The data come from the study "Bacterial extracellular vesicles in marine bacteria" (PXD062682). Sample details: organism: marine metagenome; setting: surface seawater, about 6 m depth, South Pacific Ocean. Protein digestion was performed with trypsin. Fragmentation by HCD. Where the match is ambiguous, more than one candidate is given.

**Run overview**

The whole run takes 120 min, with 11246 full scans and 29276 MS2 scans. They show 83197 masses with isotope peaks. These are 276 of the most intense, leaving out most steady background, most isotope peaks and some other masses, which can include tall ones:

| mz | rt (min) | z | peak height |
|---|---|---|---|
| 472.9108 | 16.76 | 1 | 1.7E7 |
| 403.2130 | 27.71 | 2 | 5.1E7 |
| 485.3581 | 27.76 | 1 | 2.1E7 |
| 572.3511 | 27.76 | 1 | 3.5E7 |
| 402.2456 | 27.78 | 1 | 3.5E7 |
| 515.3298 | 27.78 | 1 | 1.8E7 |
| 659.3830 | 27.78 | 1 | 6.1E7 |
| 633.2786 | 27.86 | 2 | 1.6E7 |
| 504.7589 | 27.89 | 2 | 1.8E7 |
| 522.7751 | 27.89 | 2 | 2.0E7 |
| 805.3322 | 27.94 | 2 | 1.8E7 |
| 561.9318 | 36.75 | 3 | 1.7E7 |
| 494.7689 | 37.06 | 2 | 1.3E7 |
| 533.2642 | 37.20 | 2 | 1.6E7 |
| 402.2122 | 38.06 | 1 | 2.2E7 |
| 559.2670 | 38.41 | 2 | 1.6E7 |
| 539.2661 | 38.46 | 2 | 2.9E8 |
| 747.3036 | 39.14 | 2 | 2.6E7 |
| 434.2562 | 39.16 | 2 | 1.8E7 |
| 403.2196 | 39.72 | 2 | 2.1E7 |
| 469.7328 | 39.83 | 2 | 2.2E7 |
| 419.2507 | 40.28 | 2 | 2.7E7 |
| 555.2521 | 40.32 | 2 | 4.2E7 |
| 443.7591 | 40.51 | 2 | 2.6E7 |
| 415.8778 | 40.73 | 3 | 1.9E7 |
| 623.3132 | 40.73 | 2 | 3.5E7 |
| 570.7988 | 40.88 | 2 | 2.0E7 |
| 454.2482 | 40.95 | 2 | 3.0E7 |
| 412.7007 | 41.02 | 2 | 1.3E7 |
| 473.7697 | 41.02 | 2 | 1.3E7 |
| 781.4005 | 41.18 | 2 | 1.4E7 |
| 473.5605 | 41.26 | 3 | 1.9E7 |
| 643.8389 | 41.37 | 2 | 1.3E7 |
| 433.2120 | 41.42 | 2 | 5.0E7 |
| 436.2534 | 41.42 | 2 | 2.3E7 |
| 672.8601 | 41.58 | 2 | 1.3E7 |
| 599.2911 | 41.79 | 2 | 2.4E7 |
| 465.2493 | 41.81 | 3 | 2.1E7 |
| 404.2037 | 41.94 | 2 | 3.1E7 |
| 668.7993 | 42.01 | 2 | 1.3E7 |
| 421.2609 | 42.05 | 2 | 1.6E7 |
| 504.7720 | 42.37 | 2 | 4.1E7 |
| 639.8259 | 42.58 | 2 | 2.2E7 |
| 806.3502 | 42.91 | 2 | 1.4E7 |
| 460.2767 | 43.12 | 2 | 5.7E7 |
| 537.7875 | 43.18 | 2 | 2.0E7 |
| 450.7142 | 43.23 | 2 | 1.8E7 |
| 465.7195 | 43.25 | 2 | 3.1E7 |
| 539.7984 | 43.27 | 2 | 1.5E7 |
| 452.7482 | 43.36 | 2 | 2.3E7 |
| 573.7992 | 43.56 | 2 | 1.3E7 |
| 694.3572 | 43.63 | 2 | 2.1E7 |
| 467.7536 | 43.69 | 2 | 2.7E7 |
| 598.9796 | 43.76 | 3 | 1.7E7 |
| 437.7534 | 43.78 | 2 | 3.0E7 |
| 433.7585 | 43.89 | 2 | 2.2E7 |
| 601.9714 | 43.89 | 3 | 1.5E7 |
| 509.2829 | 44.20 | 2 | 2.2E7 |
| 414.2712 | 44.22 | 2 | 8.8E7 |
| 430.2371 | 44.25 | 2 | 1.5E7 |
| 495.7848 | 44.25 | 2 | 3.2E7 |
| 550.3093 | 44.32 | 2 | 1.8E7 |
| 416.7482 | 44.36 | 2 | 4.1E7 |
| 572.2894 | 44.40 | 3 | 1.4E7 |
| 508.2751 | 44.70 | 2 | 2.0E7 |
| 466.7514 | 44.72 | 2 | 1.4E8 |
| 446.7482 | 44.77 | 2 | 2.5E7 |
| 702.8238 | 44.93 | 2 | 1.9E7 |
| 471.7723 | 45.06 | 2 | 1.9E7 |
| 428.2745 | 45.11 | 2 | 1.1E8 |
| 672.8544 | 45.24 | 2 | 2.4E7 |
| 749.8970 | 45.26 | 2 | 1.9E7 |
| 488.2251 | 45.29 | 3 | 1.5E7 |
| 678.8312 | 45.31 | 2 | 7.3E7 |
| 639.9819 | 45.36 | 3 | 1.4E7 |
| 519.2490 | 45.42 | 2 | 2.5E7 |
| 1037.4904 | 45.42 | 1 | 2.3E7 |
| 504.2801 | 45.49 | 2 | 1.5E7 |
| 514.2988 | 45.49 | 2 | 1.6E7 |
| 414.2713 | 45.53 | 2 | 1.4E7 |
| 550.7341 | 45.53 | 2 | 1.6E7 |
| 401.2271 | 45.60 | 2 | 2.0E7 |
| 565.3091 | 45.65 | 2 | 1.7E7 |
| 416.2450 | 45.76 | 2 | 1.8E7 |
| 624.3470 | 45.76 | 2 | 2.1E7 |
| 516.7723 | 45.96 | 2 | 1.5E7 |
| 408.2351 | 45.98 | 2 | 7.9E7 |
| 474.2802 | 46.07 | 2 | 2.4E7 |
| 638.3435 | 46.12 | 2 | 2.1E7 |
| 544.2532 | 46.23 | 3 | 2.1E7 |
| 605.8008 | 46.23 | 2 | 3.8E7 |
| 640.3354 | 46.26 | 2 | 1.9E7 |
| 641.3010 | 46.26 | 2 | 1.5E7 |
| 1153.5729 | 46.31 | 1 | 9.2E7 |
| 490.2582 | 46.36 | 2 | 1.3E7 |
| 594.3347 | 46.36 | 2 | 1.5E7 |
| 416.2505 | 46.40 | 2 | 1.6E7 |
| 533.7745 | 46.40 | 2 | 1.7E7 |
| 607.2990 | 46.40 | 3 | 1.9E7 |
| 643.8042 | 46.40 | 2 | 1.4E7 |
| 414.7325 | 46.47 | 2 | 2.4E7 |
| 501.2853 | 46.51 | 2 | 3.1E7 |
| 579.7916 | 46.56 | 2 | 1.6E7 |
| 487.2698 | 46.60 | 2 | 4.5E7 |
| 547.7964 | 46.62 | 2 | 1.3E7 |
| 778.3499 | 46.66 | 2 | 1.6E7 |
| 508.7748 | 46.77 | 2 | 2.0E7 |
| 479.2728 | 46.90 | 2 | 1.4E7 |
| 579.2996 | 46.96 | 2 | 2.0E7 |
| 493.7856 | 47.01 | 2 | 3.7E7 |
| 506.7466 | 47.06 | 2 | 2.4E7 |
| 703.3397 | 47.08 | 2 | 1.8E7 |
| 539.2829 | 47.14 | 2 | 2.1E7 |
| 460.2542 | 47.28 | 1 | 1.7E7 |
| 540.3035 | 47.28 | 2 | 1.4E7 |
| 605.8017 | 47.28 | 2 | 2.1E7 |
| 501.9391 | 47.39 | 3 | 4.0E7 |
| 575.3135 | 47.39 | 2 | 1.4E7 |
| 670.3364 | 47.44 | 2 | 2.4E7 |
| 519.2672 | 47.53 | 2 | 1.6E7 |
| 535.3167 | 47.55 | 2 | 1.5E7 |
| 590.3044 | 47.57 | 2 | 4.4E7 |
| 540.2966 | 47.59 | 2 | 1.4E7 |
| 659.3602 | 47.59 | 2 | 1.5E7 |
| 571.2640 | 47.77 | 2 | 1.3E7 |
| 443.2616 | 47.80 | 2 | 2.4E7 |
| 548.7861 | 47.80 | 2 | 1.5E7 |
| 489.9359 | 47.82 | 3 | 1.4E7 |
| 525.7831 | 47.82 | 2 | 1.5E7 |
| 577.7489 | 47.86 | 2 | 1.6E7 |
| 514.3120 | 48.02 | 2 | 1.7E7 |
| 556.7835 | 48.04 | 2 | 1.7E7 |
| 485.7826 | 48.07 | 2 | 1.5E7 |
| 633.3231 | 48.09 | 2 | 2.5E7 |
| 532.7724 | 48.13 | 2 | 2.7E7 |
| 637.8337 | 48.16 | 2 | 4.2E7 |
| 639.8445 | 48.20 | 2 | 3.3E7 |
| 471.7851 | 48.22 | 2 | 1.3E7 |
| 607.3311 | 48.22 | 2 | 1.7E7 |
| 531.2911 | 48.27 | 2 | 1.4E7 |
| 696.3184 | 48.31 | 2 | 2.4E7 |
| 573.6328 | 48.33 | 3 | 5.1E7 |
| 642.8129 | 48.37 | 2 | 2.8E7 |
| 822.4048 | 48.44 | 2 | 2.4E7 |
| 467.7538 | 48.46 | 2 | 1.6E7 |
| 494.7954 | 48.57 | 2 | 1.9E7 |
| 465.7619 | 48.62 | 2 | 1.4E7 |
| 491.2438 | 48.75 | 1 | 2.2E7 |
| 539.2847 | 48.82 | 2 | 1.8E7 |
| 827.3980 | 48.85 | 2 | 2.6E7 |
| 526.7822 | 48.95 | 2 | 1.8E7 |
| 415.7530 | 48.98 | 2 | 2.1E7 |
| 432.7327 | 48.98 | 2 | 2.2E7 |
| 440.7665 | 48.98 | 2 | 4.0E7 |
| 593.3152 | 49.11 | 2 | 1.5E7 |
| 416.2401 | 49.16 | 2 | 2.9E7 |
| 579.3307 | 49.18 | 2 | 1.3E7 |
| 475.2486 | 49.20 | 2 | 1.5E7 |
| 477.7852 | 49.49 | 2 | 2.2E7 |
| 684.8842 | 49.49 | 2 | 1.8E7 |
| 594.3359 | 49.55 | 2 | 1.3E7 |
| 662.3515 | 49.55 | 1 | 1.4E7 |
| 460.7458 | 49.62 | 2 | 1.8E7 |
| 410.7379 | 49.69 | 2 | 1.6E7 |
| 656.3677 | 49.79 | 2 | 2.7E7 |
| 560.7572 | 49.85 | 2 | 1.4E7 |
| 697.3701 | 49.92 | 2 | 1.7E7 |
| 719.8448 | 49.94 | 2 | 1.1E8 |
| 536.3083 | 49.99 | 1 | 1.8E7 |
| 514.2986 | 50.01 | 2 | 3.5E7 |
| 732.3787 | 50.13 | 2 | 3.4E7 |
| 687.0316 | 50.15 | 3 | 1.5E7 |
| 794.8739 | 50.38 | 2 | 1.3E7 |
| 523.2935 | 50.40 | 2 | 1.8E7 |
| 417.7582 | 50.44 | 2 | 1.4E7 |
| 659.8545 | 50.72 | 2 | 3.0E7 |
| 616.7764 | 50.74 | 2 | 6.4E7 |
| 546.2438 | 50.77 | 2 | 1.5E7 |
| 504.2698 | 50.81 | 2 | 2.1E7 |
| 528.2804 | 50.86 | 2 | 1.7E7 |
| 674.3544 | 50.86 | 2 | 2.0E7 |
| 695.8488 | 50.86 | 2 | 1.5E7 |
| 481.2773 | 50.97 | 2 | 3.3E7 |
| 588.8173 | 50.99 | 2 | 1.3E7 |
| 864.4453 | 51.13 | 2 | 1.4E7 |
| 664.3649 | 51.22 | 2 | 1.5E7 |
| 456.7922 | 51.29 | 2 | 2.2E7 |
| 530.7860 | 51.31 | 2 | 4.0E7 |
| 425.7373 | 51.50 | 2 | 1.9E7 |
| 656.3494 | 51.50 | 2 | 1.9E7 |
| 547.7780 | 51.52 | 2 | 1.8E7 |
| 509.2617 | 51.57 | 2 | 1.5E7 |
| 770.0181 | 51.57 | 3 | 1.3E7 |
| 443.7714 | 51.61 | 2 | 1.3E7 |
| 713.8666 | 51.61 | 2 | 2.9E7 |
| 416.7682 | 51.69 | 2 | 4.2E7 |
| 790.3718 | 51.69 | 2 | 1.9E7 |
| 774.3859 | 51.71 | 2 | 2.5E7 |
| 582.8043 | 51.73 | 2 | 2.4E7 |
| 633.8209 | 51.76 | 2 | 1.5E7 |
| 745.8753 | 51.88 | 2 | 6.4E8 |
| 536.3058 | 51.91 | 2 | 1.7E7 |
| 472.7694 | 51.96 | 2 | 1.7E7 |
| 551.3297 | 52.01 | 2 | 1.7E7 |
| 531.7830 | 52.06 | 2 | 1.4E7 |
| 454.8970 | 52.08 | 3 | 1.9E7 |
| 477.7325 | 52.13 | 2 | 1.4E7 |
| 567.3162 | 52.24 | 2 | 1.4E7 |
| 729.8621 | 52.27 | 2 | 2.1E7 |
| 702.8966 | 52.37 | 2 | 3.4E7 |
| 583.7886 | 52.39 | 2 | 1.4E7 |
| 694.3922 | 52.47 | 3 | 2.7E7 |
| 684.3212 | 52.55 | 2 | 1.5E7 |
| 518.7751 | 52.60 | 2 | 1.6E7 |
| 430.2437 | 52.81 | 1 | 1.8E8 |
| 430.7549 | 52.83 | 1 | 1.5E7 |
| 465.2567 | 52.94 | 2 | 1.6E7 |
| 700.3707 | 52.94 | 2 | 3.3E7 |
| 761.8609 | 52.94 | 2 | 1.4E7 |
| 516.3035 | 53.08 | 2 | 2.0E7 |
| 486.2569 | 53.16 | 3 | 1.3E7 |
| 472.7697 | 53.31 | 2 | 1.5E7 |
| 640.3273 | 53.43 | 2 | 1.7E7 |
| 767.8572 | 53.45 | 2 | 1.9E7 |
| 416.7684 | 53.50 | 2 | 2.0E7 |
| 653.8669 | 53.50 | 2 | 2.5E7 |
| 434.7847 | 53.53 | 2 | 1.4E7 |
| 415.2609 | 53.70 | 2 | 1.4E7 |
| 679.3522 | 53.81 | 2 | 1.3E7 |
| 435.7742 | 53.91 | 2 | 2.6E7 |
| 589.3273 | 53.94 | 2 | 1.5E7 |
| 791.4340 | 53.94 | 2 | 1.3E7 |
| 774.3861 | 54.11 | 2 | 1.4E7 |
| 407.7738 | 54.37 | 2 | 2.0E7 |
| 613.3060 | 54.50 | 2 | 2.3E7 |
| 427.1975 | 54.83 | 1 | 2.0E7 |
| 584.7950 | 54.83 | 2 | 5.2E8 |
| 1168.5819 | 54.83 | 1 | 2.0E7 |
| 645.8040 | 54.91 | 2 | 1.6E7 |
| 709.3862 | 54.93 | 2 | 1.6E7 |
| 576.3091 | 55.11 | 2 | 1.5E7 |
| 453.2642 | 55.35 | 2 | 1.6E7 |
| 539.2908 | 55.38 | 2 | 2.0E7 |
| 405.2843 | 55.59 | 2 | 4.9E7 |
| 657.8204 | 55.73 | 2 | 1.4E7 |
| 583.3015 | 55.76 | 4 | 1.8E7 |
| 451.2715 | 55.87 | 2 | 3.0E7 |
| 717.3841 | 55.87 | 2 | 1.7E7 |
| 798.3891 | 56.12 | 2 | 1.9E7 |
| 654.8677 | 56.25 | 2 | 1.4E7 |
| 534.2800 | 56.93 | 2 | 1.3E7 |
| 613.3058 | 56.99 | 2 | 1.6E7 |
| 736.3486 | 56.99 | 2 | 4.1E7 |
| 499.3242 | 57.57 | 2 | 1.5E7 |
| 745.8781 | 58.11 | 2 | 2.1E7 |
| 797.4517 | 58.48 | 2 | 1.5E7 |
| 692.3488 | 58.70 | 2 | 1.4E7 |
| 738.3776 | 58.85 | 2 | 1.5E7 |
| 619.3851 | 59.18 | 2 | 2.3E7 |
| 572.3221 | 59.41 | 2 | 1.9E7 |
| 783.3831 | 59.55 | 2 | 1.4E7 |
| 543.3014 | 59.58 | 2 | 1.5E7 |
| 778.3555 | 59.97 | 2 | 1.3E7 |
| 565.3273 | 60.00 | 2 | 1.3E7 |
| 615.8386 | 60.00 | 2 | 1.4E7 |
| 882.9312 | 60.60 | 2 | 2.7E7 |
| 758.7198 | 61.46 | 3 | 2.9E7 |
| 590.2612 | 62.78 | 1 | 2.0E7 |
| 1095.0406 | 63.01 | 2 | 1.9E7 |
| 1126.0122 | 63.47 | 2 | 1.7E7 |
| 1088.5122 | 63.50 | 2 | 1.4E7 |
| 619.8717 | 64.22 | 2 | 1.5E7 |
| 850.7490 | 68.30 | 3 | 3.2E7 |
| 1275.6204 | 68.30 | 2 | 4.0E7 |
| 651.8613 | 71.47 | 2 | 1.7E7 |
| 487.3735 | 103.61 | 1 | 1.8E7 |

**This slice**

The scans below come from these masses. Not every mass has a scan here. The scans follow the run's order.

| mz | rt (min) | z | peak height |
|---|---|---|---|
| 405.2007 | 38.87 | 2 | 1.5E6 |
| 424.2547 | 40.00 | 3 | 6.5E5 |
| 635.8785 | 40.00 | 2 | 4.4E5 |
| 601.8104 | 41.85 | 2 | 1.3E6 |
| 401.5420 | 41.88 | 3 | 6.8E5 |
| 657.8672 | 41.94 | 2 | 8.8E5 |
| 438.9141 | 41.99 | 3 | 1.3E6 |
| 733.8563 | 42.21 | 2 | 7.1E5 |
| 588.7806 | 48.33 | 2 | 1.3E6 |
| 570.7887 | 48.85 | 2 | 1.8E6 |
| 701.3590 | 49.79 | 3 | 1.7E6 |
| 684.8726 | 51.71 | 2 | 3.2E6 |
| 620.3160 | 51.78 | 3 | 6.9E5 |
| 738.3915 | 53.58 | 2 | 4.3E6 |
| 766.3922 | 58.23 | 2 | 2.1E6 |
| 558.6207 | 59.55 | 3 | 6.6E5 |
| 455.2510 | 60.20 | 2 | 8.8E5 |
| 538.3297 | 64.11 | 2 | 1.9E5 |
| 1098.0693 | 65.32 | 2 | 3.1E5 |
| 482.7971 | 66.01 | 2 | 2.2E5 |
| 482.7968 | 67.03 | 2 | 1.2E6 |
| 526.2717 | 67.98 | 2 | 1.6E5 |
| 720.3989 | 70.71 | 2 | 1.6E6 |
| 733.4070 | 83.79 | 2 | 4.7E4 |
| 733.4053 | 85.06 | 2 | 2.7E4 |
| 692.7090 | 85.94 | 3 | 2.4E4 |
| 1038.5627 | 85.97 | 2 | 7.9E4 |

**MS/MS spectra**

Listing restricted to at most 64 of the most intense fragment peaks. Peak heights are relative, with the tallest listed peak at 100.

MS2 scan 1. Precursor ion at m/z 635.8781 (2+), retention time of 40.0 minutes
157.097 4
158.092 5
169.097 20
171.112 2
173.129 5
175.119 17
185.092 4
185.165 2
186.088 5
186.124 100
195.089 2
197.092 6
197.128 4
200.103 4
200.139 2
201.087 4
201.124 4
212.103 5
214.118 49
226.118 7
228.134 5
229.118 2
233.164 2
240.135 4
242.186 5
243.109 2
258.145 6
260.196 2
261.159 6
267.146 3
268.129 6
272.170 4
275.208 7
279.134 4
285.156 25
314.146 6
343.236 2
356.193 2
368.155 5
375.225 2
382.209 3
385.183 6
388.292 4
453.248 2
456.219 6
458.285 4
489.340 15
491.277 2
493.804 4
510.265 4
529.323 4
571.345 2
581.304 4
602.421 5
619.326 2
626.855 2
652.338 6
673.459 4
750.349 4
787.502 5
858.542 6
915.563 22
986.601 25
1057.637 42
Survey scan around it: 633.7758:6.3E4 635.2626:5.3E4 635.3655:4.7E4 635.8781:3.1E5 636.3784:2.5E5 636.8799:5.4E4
Peptide candidates:
  NVAAGANAITLKK | 0.99
Peaks accounted for: y2 = 275.208, y3 = 388.292, y4 = 489.340, y5 = 602.421, y6 = 673.459, y7 = 787.502, y8 = 858.542, y9 = 915.563, y9(2+) = 458.285, y10 = 986.601, y10(2+) = 493.804, y11 = 1057.637, y11(2+) = 529.323, b2 = 214.118, b3 = 285.156, b4 = 356.193, b2-NH3 = 197.092, b3-H2O = 267.146, b3-NH3 = 268.129, a2 = 186.124, int AN-CO = 158.092, int VA = 171.112, int AN = 186.088, int AAG = 200.103, int LK = 242.186, int GAN = 243.109, int AGAN = 314.146, int TLK = 343.236

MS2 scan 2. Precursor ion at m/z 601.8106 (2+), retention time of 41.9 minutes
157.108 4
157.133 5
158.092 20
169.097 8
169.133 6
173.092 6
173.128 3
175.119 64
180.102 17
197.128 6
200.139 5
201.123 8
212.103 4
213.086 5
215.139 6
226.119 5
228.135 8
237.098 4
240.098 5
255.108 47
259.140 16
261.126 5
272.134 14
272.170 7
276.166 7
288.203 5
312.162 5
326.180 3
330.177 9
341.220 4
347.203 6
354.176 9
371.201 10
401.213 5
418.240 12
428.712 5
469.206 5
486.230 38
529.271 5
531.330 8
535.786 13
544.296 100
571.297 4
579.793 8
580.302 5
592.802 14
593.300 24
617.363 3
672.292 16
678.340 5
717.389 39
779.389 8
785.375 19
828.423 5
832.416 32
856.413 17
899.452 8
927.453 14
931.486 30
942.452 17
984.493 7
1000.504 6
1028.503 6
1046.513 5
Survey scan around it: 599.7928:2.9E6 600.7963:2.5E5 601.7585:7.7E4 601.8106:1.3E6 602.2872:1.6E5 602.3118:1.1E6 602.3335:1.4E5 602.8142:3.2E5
Peptide candidates:
  RDVIEAENTR | 0.99
Peaks accounted for: y1 = 175.119, y2 = 276.166, y7 = 832.416, y8 = 931.486, y9 = 1046.513, b2 = 272.134, b3 = 371.201, b8 = 927.453, b9 = 1028.503, y1-H2O = 157.108, y1-NH3 = 158.092, y2-NH3 = 259.140, b2-NH3 = 255.108, b3-NH3 = 354.176, a8 = 899.452, a9 = 1000.504, parent-H2O(2+) = 592.802, parent-NH3(2+) = 593.300

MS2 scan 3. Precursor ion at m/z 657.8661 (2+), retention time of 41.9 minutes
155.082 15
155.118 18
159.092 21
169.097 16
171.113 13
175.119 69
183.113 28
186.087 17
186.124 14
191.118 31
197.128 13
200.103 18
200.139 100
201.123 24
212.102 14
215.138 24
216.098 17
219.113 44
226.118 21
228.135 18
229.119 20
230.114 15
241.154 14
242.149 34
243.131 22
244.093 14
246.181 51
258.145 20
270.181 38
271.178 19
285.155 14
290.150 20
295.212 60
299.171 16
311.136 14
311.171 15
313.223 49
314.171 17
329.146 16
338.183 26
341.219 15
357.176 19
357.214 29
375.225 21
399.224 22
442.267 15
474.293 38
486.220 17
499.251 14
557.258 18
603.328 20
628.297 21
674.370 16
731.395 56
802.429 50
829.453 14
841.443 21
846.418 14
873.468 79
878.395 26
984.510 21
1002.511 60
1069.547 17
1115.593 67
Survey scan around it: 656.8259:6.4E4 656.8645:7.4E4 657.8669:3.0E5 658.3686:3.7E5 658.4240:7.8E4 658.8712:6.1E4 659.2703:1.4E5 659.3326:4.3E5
Peptide candidates:
  AKLEAAGAEVEVK | 0.99
Peaks accounted for: y2 = 246.181, y3 = 375.225, y4 = 474.293, y5 = 603.328, y6 = 674.370, y7 = 731.395, y8 = 802.429, y9 = 873.468, y10 = 1002.511, y11 = 1115.593, b2 = 200.139, b3 = 313.223, b4 = 442.267, b9 = 841.443, b11 = 1069.547, y3-H2O = 357.214, b2-NH3 = 183.113, b3-H2O = 295.212, int AAG = 200.103, int EV-CO = 201.123, int EV = 229.119, int LEA = 314.171, int EAAG = 329.146, int GAEV = 357.176

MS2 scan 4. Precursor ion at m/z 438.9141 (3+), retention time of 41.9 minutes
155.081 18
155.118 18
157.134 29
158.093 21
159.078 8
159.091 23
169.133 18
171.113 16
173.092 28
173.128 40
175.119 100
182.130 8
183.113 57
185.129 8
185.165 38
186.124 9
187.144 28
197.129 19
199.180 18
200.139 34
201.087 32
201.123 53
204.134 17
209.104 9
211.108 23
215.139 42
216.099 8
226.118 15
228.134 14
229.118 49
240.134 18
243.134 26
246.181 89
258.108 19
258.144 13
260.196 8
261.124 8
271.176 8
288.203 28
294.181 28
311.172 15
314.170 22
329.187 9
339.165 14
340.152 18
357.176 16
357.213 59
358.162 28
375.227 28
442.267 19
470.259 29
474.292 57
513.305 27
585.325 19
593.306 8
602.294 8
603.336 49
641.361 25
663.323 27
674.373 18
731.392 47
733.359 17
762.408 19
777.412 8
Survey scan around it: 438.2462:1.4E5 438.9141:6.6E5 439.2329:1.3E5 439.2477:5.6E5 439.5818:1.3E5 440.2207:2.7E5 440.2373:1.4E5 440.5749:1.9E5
The same neutral mass as scan 3, in a different charge state and at about the same time. The peaks in common include scan 3's b2, b4, y2, y3, y4, y5, y6 and y7.
Peptide candidates:
  AKLEAAGAEVEVK | 0.98
Peaks accounted for: y2 = 246.181, y3 = 375.227, y4 = 474.292, y5 = 603.336, y6 = 674.373, y7 = 731.392, b2 = 200.139, b4 = 442.267, b5 = 513.305, b7 = 641.361, y3-H2O = 357.213, y5-H2O = 585.325, b2-H2O = 182.130, b2-NH3 = 183.113, int GAE = 258.108, int LEA = 314.170, int EVE-H2O = 340.152, int GAEV = 357.176, int EVE = 358.162

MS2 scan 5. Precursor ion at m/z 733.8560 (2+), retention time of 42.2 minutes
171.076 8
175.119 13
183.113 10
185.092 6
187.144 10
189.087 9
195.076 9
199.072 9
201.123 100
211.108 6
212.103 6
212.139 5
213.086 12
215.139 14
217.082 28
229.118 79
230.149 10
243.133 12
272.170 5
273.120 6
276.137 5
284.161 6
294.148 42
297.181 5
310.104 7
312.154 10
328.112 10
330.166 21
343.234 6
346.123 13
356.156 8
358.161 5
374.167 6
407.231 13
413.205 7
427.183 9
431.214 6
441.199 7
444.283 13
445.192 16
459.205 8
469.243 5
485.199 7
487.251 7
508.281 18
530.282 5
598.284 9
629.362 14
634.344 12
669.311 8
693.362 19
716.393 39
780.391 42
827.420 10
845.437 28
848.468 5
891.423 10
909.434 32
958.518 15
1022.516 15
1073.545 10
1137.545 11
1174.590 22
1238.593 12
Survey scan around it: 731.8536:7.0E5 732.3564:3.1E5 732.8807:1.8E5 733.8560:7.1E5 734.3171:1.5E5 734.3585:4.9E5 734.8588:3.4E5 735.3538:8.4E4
Peptide candidates:
  VETDIESGQTIM(+15.99)K | 0.99
Peaks accounted for: y2 = 294.148, y3 = 407.231, y4 = 508.281, y6 = 693.362, y7 = 780.391, y8 = 909.434, y9 = 1022.516, y10 = 1137.545, y11 = 1238.593, b2 = 229.118, b3 = 330.166, b4 = 445.192, y2-CH4SO = 230.149, y2-H2O = 276.137, y3-CH4SO = 343.234, y4-CH4SO = 444.283, y6-CH4SO = 629.362, y7-CH4SO = 716.393, y8-CH4SO = 845.437, y8-H2O = 891.423, y9-CH4SO = 958.518, y10-CH4SO = 1073.545, y11-CH4SO = 1174.590, b2-H2O = 211.108, b3-H2O = 312.154, b4-H2O = 427.183, b6-H2O = 669.311, a2 = 201.123, int TI-CO = 187.144, int TD-CO = 189.087, int TD-H2O = 199.072, int TI = 215.139, int TD = 217.082, int IE = 243.133, int SGQ = 273.120, int ETD-H2O = 328.112, int ETD = 346.123, int DIE = 358.161, int SGQT = 374.167, int ETDI = 459.205

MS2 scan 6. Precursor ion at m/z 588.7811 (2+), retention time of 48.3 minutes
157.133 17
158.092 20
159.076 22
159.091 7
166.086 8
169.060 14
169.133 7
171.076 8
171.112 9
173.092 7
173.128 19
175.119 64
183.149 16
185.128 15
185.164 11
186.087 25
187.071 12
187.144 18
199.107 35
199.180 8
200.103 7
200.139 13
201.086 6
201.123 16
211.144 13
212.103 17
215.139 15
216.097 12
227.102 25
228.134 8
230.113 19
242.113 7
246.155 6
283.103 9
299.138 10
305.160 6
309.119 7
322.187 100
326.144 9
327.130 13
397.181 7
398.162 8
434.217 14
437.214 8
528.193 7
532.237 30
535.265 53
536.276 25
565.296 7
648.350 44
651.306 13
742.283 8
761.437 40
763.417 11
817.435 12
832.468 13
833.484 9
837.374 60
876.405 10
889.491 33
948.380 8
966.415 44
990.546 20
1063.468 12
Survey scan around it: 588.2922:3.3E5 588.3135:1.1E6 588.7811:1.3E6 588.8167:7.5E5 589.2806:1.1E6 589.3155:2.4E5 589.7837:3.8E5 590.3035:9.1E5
Peptide candidates:
  LPEGEN(+0.98)VDFR | 0.99
Peaks accounted for: y1 = 175.119, y2 = 322.187, y3 = 437.214, y5 = 651.306, y7 = 837.374, y8 = 966.415, y9 = 1063.468, y9(2+) = 532.237, b2 = 211.144, y1-NH3 = 158.092, y2-NH3 = 305.160, a2 = 183.149, int PEGEN(+0.98) = 528.193

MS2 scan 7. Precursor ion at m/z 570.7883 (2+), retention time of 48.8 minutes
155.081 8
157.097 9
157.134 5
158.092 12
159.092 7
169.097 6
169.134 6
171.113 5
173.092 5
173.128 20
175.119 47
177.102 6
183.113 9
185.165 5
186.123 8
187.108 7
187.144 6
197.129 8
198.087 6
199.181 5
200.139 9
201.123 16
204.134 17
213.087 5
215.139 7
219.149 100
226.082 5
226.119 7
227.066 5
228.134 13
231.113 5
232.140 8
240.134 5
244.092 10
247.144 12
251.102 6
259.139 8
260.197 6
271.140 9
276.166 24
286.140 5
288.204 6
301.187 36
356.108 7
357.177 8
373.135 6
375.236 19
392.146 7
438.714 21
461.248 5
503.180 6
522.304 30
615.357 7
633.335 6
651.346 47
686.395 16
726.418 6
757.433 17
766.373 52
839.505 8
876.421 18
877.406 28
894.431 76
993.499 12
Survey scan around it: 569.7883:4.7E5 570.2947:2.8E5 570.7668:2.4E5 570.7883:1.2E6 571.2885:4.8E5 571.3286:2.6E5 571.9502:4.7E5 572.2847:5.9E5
Peptide candidates:
  FVQDEFVTR | 0.99
Peaks accounted for: y1 = 175.119, y2 = 276.166, y3 = 375.236, y4 = 522.304, y5 = 651.346, y6 = 766.373, y7 = 894.431, y8 = 993.499, b2 = 247.144, y1-NH3 = 158.092, y2-NH3 = 259.139, y5-H2O = 633.335, y7-H2O = 876.421, y7-NH3 = 877.406, y7-H2O(2+) = 438.714, a2 = 219.149, int VT-CO = 173.128, int VT-H2O = 183.113, int VQ-CO = 200.139, int VT = 201.123, int VQ = 228.134, int QD = 244.092, int QDE = 373.135, int DEF = 392.146

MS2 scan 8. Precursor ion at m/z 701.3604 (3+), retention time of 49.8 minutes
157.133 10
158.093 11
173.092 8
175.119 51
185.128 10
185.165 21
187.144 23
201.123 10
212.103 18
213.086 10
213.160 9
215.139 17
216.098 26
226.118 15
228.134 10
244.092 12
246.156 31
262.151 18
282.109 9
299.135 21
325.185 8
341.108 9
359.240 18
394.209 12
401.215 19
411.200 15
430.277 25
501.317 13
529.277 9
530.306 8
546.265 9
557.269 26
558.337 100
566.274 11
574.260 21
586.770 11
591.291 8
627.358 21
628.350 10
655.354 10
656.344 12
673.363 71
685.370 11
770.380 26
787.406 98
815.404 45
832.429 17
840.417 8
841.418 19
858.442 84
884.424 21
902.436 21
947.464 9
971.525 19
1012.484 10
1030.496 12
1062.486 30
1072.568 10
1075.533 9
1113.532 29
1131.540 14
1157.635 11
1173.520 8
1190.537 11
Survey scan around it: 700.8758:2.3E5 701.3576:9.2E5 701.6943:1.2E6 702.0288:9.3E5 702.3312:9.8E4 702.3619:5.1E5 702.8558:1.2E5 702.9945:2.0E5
Peptide candidates:
  ATTHYQLSQTLANN(+0.98)GAALAR | 0.99
Peaks accounted for: y1 = 175.119, y2 = 246.156, y3 = 359.240, y4 = 430.277, y5 = 501.317, y6 = 558.337, y7 = 673.363, y8 = 787.406, y8(2+) = 394.209, y9 = 858.442, y10 = 971.525, y11 = 1072.568, b2 = 173.092, b4 = 411.200, b5 = 574.260, b7 = 815.404, b8 = 902.436, b9 = 1030.496, b10 = 1131.540, b10(2+) = 566.274, y1-NH3 = 158.093, y8-NH3 = 770.380, y9-NH3 = 841.418, b8-H2O = 884.424, b9-H2O = 1012.484, b10-H2O = 1113.532, b10-H2O(2+) = 557.269, a5 = 546.265, int LA-CO = 157.133, int LA = 185.128, int TL-CO = 187.144, int LS = 201.123, int TL = 215.139, int SQ = 216.098, int N(+0.98)GA = 244.092

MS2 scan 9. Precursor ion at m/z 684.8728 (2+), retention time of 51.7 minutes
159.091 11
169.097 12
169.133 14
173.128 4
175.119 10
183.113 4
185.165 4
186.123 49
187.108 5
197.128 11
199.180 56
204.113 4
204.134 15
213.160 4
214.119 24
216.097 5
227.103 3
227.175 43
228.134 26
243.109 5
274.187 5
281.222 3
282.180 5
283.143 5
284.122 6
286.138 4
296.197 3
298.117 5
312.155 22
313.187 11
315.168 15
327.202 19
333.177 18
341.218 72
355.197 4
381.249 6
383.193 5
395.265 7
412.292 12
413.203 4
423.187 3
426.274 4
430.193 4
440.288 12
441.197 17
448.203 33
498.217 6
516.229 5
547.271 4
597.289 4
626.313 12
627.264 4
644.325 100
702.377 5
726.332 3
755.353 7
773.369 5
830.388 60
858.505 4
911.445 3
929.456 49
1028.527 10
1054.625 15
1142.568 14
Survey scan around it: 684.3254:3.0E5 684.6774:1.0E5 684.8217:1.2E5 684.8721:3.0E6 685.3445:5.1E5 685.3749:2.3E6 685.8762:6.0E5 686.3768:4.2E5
Peptide candidates:
  ILNVVGEPVDEGK | 0.99
Peaks accounted for: y2 = 204.134, y3 = 333.177, y4 = 448.203, y5 = 547.271, y6 = 644.325, y7 = 773.369, y8 = 830.388, y9 = 929.456, y10 = 1028.527, y11 = 1142.568, b2 = 227.175, b3 = 341.218, b4 = 440.288, y2-H2O = 186.123, y2-NH3 = 187.108, y3-H2O = 315.168, y4-H2O = 430.193, y6-H2O = 626.313, y7-H2O = 755.353, y9-H2O = 911.445, a2 = 199.180, a4 = 412.292, int PV-CO = 169.133, int PV = 197.128, int NV = 214.119, int EP = 227.103, int LN = 228.134, int GEP = 284.122, int VGE = 286.138, int PVD = 312.155, int NVV = 313.187, int LNV = 327.202, int VGEP = 383.193, int LNVV = 426.274, int EPVD = 441.197, int PVDEG = 498.217

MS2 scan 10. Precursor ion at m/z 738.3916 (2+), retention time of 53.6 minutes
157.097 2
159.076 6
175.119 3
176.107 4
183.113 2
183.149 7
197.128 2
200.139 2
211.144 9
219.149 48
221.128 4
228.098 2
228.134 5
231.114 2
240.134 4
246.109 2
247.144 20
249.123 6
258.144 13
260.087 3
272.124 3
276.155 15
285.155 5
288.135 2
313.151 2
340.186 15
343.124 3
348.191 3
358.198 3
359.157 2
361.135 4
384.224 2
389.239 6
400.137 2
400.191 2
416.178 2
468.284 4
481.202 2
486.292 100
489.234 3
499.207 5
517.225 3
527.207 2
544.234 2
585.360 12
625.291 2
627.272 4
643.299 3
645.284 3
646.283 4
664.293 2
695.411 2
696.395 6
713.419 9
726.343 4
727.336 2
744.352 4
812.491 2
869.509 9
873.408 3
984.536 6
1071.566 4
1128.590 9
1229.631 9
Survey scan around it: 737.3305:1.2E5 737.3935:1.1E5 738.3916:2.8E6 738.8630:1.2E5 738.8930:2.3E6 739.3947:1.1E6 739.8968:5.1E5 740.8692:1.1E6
Peptide candidates:
  VFTGSDGVQVPLEK | 0.99
Peaks accounted for: y2 = 276.155, y3 = 389.239, y4 = 486.292, y5 = 585.360, y6 = 713.419, y7 = 812.491, y8 = 869.509, y9 = 984.536, y10 = 1071.566, y11 = 1128.590, y12 = 1229.631, b2 = 247.144, b3 = 348.191, b7 = 664.293, y2-H2O = 258.144, y4-H2O = 468.284, y6-H2O = 695.411, y6-NH3 = 696.395, b7-H2O = 646.283, b9-H2O = 873.408, a2 = 219.149, int GV = 157.097, int TG = 159.076, int PL-CO = 183.149, int VP = 197.128, int VQ-CO = 200.139, int PL = 211.144, int FT-CO = 221.128, int TGS-H2O = 228.098, int VQ = 228.134, int FT-H2O = 231.114, int TGS = 246.109, int FT = 249.123, int GSD = 260.087, int DGV = 272.124, int GVQ = 285.155, int PLE = 340.186, int SDGV = 359.157, int TGSD = 361.135, int GVQV = 384.224

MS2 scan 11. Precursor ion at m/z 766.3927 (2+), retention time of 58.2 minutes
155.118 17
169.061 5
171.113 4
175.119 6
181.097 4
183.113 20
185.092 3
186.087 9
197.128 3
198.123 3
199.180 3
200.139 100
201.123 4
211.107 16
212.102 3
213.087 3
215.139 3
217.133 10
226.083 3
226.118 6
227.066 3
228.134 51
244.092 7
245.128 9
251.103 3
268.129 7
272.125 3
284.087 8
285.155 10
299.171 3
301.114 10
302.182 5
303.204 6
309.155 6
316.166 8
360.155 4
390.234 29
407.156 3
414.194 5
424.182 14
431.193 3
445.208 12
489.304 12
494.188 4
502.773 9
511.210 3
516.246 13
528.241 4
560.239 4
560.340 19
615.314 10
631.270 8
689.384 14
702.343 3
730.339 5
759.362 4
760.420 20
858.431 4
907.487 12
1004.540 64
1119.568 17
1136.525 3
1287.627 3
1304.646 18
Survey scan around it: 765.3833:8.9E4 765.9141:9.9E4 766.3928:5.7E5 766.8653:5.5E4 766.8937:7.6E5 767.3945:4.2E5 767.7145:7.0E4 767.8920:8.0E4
Peptide candidates: unidentified

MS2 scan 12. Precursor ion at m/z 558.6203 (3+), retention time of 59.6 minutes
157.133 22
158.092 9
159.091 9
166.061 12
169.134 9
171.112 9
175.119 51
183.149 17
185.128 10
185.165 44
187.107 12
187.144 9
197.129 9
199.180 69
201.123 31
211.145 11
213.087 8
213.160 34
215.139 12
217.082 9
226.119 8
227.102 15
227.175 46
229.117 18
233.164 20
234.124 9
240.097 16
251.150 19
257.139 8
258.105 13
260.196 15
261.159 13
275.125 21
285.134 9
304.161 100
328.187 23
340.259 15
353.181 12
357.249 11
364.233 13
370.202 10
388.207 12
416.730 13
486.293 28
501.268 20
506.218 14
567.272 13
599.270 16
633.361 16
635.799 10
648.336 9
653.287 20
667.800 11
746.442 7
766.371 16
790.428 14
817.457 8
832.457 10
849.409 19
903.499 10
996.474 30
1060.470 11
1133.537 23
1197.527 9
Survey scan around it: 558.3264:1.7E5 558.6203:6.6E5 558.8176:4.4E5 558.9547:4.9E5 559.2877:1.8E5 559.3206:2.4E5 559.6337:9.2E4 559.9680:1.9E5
Peptide candidates:
  ILIHHFM(+15.99)LFSDER | 0.99
Peaks accounted for: y1 = 175.119, y2 = 304.161, y4 = 506.218, y5 = 653.287, y6 = 766.371, y8 = 1060.470, y9 = 1197.527, y9(2+) = 599.270, y10(2+) = 667.800, b2 = 227.175, b3 = 340.259, y1-NH3 = 158.092, y7-CH4SO = 849.409, y8-CH4SO = 996.474, y9-CH4SO = 1133.537, y9-CH4SO(2+) = 567.272, y10-CH4SO(2+) = 635.799, a2 = 199.180, int LIH = 364.233, int IHH = 388.207

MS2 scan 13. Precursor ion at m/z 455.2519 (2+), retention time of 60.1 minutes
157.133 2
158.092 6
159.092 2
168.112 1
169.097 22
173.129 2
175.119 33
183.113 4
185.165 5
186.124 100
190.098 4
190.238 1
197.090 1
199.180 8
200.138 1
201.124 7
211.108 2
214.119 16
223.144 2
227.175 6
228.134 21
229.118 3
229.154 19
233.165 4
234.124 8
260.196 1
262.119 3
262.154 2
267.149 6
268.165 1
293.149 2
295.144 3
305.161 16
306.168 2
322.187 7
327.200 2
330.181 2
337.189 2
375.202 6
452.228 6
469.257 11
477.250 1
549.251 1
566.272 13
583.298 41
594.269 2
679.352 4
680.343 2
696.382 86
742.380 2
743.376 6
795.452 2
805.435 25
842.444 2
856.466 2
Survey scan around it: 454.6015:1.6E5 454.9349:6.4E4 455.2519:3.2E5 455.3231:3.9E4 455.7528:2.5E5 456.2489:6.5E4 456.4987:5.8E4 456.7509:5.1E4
Peptide candidates:
  NVLNFFR | 0.99
Peaks accounted for: y1 = 175.119, y2 = 322.187, y3 = 469.257, y4 = 583.298, y5 = 696.382, y6 = 795.452, b2 = 214.119, b3 = 327.200, y1-NH3 = 158.092, y2-NH3 = 305.161, y3-NH3 = 452.228, y4-NH3 = 566.272, y5-NH3 = 679.352, b2-NH3 = 197.090, a2 = 186.124, int LN-CO = 200.138, int LN = 228.134, int NF-CO = 234.124, int NF = 262.119, int FF-CO = 267.149, int FF = 295.144, int LNF = 375.202

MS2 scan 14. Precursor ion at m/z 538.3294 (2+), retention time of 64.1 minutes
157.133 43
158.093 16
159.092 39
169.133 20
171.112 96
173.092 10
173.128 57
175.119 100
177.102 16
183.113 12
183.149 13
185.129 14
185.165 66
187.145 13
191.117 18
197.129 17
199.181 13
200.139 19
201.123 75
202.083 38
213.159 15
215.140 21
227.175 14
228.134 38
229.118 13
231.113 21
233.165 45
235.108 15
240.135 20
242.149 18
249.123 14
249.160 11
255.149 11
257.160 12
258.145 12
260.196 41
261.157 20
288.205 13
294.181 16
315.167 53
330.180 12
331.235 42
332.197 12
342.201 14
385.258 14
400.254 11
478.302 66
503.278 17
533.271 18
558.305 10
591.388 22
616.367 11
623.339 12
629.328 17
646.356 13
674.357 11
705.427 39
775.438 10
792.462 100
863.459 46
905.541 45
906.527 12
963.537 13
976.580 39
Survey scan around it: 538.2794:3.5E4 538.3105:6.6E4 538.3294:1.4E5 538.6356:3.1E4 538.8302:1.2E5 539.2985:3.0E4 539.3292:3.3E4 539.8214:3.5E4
Peptide candidates:
  VALSNIFALK | 0.99
Peaks accounted for: y2 = 260.196, y3 = 331.235, y4 = 478.302, y5 = 591.388, y6 = 705.427, y7 = 792.462, y8 = 905.541, y9 = 976.580, b2 = 171.112, y7-NH3 = 775.438, int LSN = 315.167, int IFA = 332.197

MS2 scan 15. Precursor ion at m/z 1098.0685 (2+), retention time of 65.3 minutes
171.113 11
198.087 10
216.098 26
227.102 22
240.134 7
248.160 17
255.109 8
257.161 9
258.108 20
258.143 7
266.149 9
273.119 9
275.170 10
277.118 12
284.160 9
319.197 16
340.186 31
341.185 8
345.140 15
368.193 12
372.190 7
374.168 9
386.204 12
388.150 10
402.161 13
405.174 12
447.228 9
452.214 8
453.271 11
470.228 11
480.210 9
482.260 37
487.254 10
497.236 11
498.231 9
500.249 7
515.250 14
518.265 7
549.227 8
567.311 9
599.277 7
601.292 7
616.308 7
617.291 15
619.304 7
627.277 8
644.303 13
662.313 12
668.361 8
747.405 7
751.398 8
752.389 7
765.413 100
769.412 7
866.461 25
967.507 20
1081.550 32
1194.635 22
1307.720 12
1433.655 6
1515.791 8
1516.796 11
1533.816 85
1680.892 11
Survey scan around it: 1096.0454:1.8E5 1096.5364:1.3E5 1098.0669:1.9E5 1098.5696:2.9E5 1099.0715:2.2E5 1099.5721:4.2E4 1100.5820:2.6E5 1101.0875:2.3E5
Peptide candidates:
  LGSQEFPEILAN(+0.98)TPSVYVTK with an M+1 precursor | 0.75
  something unlisted | 0.25
Peaks accounted for: y2 = 248.160, b2 = 171.113, b3 = 258.143, b4 = 386.204, b5 = 515.250, b6 = 662.313, y14-NH3 = 1515.791, b3-H2O = 240.134, b4-H2O = 368.193, b5-H2O = 497.236, b6-H2O = 644.303, a5 = 487.254, y14-NH3 iso1 = 1516.796

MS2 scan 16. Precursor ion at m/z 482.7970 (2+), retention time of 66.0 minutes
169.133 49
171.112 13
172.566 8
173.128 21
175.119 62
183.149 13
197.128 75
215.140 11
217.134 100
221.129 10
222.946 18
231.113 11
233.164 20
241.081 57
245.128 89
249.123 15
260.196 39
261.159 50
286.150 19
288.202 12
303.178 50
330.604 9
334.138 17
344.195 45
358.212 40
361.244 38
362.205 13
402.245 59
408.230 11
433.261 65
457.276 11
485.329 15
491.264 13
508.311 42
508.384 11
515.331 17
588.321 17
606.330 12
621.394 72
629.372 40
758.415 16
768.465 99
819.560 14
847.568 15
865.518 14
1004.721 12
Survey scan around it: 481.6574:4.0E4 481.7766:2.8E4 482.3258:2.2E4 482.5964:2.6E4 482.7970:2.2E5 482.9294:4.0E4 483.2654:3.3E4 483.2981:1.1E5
Peptide candidates:
  VPFLFTLK | 0.99
Peaks accounted for: y2 = 260.196, y3 = 361.244, y4 = 508.311, y5 = 621.394, y6 = 768.465, y7 = 865.518, y7(2+) = 433.261, b2 = 197.128, b3 = 344.195, b4 = 457.276, a2 = 169.133, int PFL = 358.212, int LFT = 362.205, int FLF = 408.230, int PFLFT = 606.330

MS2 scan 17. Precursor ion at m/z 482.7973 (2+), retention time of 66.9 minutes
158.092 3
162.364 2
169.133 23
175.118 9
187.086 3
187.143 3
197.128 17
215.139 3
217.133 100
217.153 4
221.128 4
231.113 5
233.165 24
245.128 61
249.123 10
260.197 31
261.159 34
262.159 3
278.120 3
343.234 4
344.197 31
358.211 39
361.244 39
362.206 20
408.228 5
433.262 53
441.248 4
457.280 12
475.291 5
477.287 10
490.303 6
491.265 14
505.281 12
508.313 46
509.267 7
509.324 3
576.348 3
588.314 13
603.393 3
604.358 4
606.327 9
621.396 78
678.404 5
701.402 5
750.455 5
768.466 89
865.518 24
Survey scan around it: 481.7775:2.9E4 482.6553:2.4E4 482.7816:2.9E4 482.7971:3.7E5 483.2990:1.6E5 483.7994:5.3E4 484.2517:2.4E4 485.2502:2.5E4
Same precursor as scan 16. Shared peaks include scan 16's b4, y2, y3, y4, y5, y6, y7 and y7(2+).
Peptide candidates:
  VPFLFTLK | 0.99
Peaks accounted for: y2 = 260.197, y3 = 361.244, y4 = 508.313, y5 = 621.396, y6 = 768.466, y7 = 865.518, y7(2+) = 433.262, b2 = 197.128, b3 = 344.197, b4 = 457.280, y3-H2O = 343.234, y4-H2O = 490.303, y6-H2O = 750.455, a2 = 169.133, int TL-CO = 187.143, int TL = 215.139, int PF-CO = 217.133, int FT-CO = 221.128, int FT-H2O = 231.113, int FL-CO = 233.165, int PF = 245.128, int FT = 249.123, int FL = 261.159, int PFL = 358.211, int LFT = 362.206, int FLF = 408.228, int LFTL = 475.291, int PFLF = 505.281, int PFLFT = 606.327

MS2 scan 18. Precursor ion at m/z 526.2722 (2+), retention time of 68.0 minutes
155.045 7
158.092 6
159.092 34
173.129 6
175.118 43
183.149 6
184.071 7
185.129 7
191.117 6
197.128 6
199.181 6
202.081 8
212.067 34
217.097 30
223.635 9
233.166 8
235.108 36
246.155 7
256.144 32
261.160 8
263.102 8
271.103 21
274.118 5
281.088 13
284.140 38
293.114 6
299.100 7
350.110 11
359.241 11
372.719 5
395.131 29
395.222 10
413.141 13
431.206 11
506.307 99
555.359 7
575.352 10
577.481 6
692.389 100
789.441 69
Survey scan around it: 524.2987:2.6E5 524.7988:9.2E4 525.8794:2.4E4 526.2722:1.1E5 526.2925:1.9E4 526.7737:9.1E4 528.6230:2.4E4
Peptide candidates:
  FDPWFLAR | 0.99
Peaks accounted for: y1 = 175.118, y2 = 246.155, y3 = 359.241, y4 = 506.307, y5 = 692.389, y6 = 789.441, y6(2+) = 395.222, b2 = 263.102, y1-NH3 = 158.092, a2 = 235.108, int LA = 185.129, int FL-CO = 233.166, int PW-CO = 256.144, int FL = 261.160, int PW = 284.140, int PWF = 431.206, imm W = 159.092

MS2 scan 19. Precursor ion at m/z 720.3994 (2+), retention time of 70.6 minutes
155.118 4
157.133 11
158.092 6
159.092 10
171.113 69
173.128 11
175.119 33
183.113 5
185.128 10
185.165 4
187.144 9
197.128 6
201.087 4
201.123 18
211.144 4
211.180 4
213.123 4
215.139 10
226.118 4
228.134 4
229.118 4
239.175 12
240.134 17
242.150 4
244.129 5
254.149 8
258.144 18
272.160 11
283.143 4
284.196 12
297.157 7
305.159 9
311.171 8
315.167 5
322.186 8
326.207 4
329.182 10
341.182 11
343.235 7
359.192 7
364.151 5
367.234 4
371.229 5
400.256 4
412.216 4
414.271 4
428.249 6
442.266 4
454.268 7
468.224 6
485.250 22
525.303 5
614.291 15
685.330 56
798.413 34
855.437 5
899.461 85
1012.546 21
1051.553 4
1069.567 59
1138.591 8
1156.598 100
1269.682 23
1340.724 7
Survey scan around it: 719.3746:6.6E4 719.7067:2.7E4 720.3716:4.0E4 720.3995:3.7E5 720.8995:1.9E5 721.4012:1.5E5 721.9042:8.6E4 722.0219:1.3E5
Peptide candidates:
  VALSGLTIAEYFR | 0.99
Peaks accounted for: y1 = 175.119, y2 = 322.186, y3 = 485.250, y4 = 614.291, y5 = 685.330, y6 = 798.413, y7 = 899.461, y8 = 1012.546, y9 = 1069.567, y10 = 1156.598, y11 = 1269.682, y12 = 1340.724, b2 = 171.113, b3 = 284.196, b4 = 371.229, b5 = 428.249, y1-NH3 = 158.092, y2-NH3 = 305.159, y3-NH3 = 468.224, y9-H2O = 1051.553, y10-H2O = 1138.591, a4 = 343.235, a5 = 400.256, int AL-CO = 157.133, int LS-CO = 173.128, int LS-H2O = 183.113, int AL = 185.128, int LT-CO = 187.144, int LT-H2O = 197.128, int AE = 201.087, int LS = 201.123, int LT = 215.139, int LSG-H2O = 240.134, int ALS-H2O = 254.149, int LSG = 258.144, int ALS = 272.160, int ALSG = 329.182, int SGLT = 359.192, int AEY = 364.151

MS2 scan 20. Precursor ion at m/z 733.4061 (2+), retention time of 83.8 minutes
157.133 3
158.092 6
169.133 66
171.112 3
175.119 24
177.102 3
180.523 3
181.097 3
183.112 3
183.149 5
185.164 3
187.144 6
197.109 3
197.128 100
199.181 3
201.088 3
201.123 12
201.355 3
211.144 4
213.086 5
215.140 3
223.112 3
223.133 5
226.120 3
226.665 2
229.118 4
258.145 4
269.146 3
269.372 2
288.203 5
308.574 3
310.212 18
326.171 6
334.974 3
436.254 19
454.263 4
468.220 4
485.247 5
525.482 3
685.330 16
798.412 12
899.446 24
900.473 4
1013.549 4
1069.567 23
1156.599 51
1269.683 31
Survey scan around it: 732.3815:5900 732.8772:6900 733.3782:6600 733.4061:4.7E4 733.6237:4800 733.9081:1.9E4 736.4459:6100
Against scan 19, this peptide measures about 26.01 Da heavier. Recurring here: scan 19's y1, y3, y5, y6, y9, y10 and y11. Shifted by that mass: that scan's b2 to 197.128, b3 to 310.212, b5 to 454.263.
Peptide candidates:
  (+26.02)-VALSGLTIAEYFR | 0.85
  something unlisted | 0.15
Peaks accounted for: y1 = 175.119, y3 = 485.247, y5 = 685.330, y6 = 798.412, y9 = 1069.567, y10 = 1156.599, y11 = 1269.683, b2 = 197.128, b3 = 310.212, b5 = 454.263, y1-NH3 = 158.092, y3-NH3 = 468.220, b5-H2O = 436.254, a2 = 169.133, int GL = 171.112, int LS-H2O = 183.112, int LT-CO = 187.144, int AE = 201.088, int LS = 201.123, int LT = 215.140, int LSG = 258.145

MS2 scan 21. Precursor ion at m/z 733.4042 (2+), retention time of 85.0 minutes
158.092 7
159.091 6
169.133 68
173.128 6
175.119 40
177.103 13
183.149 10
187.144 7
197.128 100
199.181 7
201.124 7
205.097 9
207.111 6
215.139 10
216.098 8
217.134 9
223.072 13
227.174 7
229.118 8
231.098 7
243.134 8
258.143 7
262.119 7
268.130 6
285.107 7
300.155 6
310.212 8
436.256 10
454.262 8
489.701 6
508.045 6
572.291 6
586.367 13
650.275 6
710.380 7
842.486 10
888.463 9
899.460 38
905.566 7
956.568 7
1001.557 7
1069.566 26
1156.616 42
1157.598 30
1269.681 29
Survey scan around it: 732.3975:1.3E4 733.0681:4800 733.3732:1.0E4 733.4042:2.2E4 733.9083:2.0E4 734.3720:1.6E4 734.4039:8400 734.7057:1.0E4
Same precursor as scan 20. Recurring here: scan 20's b2, b3, b5, y1, y9 and y11.
Peptide candidates:
  (+26.02)-VALSGLTIAEYFR | 0.85
  something unlisted | 0.15
Peaks accounted for: y1 = 175.119, y7 = 899.460, y9 = 1069.566, y11 = 1269.681, b2 = 197.128, b3 = 310.212, b5 = 454.262, y1-NH3 = 158.092, b5-H2O = 436.256, a2 = 169.133, int LS-CO = 173.128, int LT-CO = 187.144, int LS = 201.124, int LT = 215.139, int LSG = 258.143

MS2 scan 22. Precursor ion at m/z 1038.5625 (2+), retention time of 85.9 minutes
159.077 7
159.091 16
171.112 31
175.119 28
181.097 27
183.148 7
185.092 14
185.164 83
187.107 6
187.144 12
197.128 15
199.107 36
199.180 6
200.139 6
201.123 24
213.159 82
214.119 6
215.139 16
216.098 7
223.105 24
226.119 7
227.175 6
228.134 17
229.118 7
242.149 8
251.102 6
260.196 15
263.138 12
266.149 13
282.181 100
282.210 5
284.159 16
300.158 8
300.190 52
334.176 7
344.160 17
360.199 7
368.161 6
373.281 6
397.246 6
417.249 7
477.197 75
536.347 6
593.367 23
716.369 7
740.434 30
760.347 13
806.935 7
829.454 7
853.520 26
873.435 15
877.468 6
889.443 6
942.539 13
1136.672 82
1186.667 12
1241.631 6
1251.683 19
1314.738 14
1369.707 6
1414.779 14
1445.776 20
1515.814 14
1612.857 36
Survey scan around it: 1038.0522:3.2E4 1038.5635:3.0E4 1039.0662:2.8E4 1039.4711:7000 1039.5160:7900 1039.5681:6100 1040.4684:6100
Peptide candidates:
  VISYPTYDPSVIFGYLLK with an M+1 precursor | 0.99
Peaks accounted for: y2 = 260.196, y3 = 373.281, y4 = 536.347, y5 = 593.367, y6 = 740.434, y7 = 853.520, y10 = 1136.672, y11 = 1251.683, y12 = 1414.779, y13 = 1515.814, y14 = 1612.857, y14(2+) = 806.935, b2 = 213.159, b3 = 300.190, b3-H2O = 282.181, a2 = 185.164, int PT-CO = 171.112, int PT-H2O = 181.097, int PS = 185.092, int SV = 187.107, int PT = 199.107, int LL-CO = 199.180, int IS = 201.123, int SY-CO = 223.105, int LL = 227.175, int SY = 251.102, int PSV-H2O = 266.149, int PSV = 284.159, int GYL = 334.176, int FGY = 368.161, int PSVI = 397.246, int VIFG = 417.249, int PTYD = 477.197

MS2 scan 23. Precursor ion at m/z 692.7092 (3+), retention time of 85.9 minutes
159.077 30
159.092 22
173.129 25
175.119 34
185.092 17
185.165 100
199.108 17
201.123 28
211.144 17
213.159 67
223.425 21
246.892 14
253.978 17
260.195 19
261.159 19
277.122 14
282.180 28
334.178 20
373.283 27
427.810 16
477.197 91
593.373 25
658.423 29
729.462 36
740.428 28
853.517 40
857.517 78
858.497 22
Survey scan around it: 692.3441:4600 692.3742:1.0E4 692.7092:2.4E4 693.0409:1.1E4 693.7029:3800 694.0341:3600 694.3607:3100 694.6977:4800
Peptide candidates:
  VISYPTYDPSVIFGYLLK with an M+1 precursor | 0.90
Peaks accounted for: y2 = 260.195, y3 = 373.283, y5 = 593.373, y6 = 740.428, y7 = 853.517, b2 = 213.159, b3-H2O = 282.180, a2 = 185.165, int GYL = 334.178, int PTYD = 477.197

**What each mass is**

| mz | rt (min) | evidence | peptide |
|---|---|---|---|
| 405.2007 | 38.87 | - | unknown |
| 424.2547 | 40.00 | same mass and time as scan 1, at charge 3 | NVAAGANAITLKK |
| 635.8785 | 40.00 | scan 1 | NVAAGANAITLKK |
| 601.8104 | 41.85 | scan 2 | RDVIEAENTR |
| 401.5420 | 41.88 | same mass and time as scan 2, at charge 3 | RDVIEAENTR |
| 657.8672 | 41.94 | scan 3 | AKLEAAGAEVEVK |
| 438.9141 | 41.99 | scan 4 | AKLEAAGAEVEVK |
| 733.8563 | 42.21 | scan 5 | VETDIESGQTIM(+15.99)K |
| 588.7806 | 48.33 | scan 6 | LPEGEN(+0.98)VDFR |
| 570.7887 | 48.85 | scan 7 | FVQDEFVTR |
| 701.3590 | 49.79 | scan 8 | ATTHYQLSQTLANN(+0.98)GAALAR |
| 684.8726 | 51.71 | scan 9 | ILNVVGEPVDEGK |
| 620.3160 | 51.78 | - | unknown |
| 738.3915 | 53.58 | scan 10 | VFTGSDGVQVPLEK |
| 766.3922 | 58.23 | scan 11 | unknown |
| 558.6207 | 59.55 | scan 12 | ILIHHFM(+15.99)LFSDER |
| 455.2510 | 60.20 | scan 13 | NVLNFFR |
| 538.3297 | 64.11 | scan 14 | VALSNIFALK |
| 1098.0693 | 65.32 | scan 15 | LGSQEFPEILAN(+0.98)TPSVYVTK with an M+1 precursor (uncertain) |
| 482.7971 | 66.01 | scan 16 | VPFLFTLK |
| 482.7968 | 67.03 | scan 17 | VPFLFTLK |
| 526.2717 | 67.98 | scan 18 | FDPWFLAR |
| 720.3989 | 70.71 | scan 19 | VALSGLTIAEYFR |
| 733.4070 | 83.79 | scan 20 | (+26.02)-VALSGLTIAEYFR |
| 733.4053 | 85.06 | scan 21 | (+26.02)-VALSGLTIAEYFR |
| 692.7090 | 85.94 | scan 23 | VISYPTYDPSVIFGYLLK with an M+1 precursor |
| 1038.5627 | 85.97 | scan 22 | VISYPTYDPSVIFGYLLK with an M+1 precursor |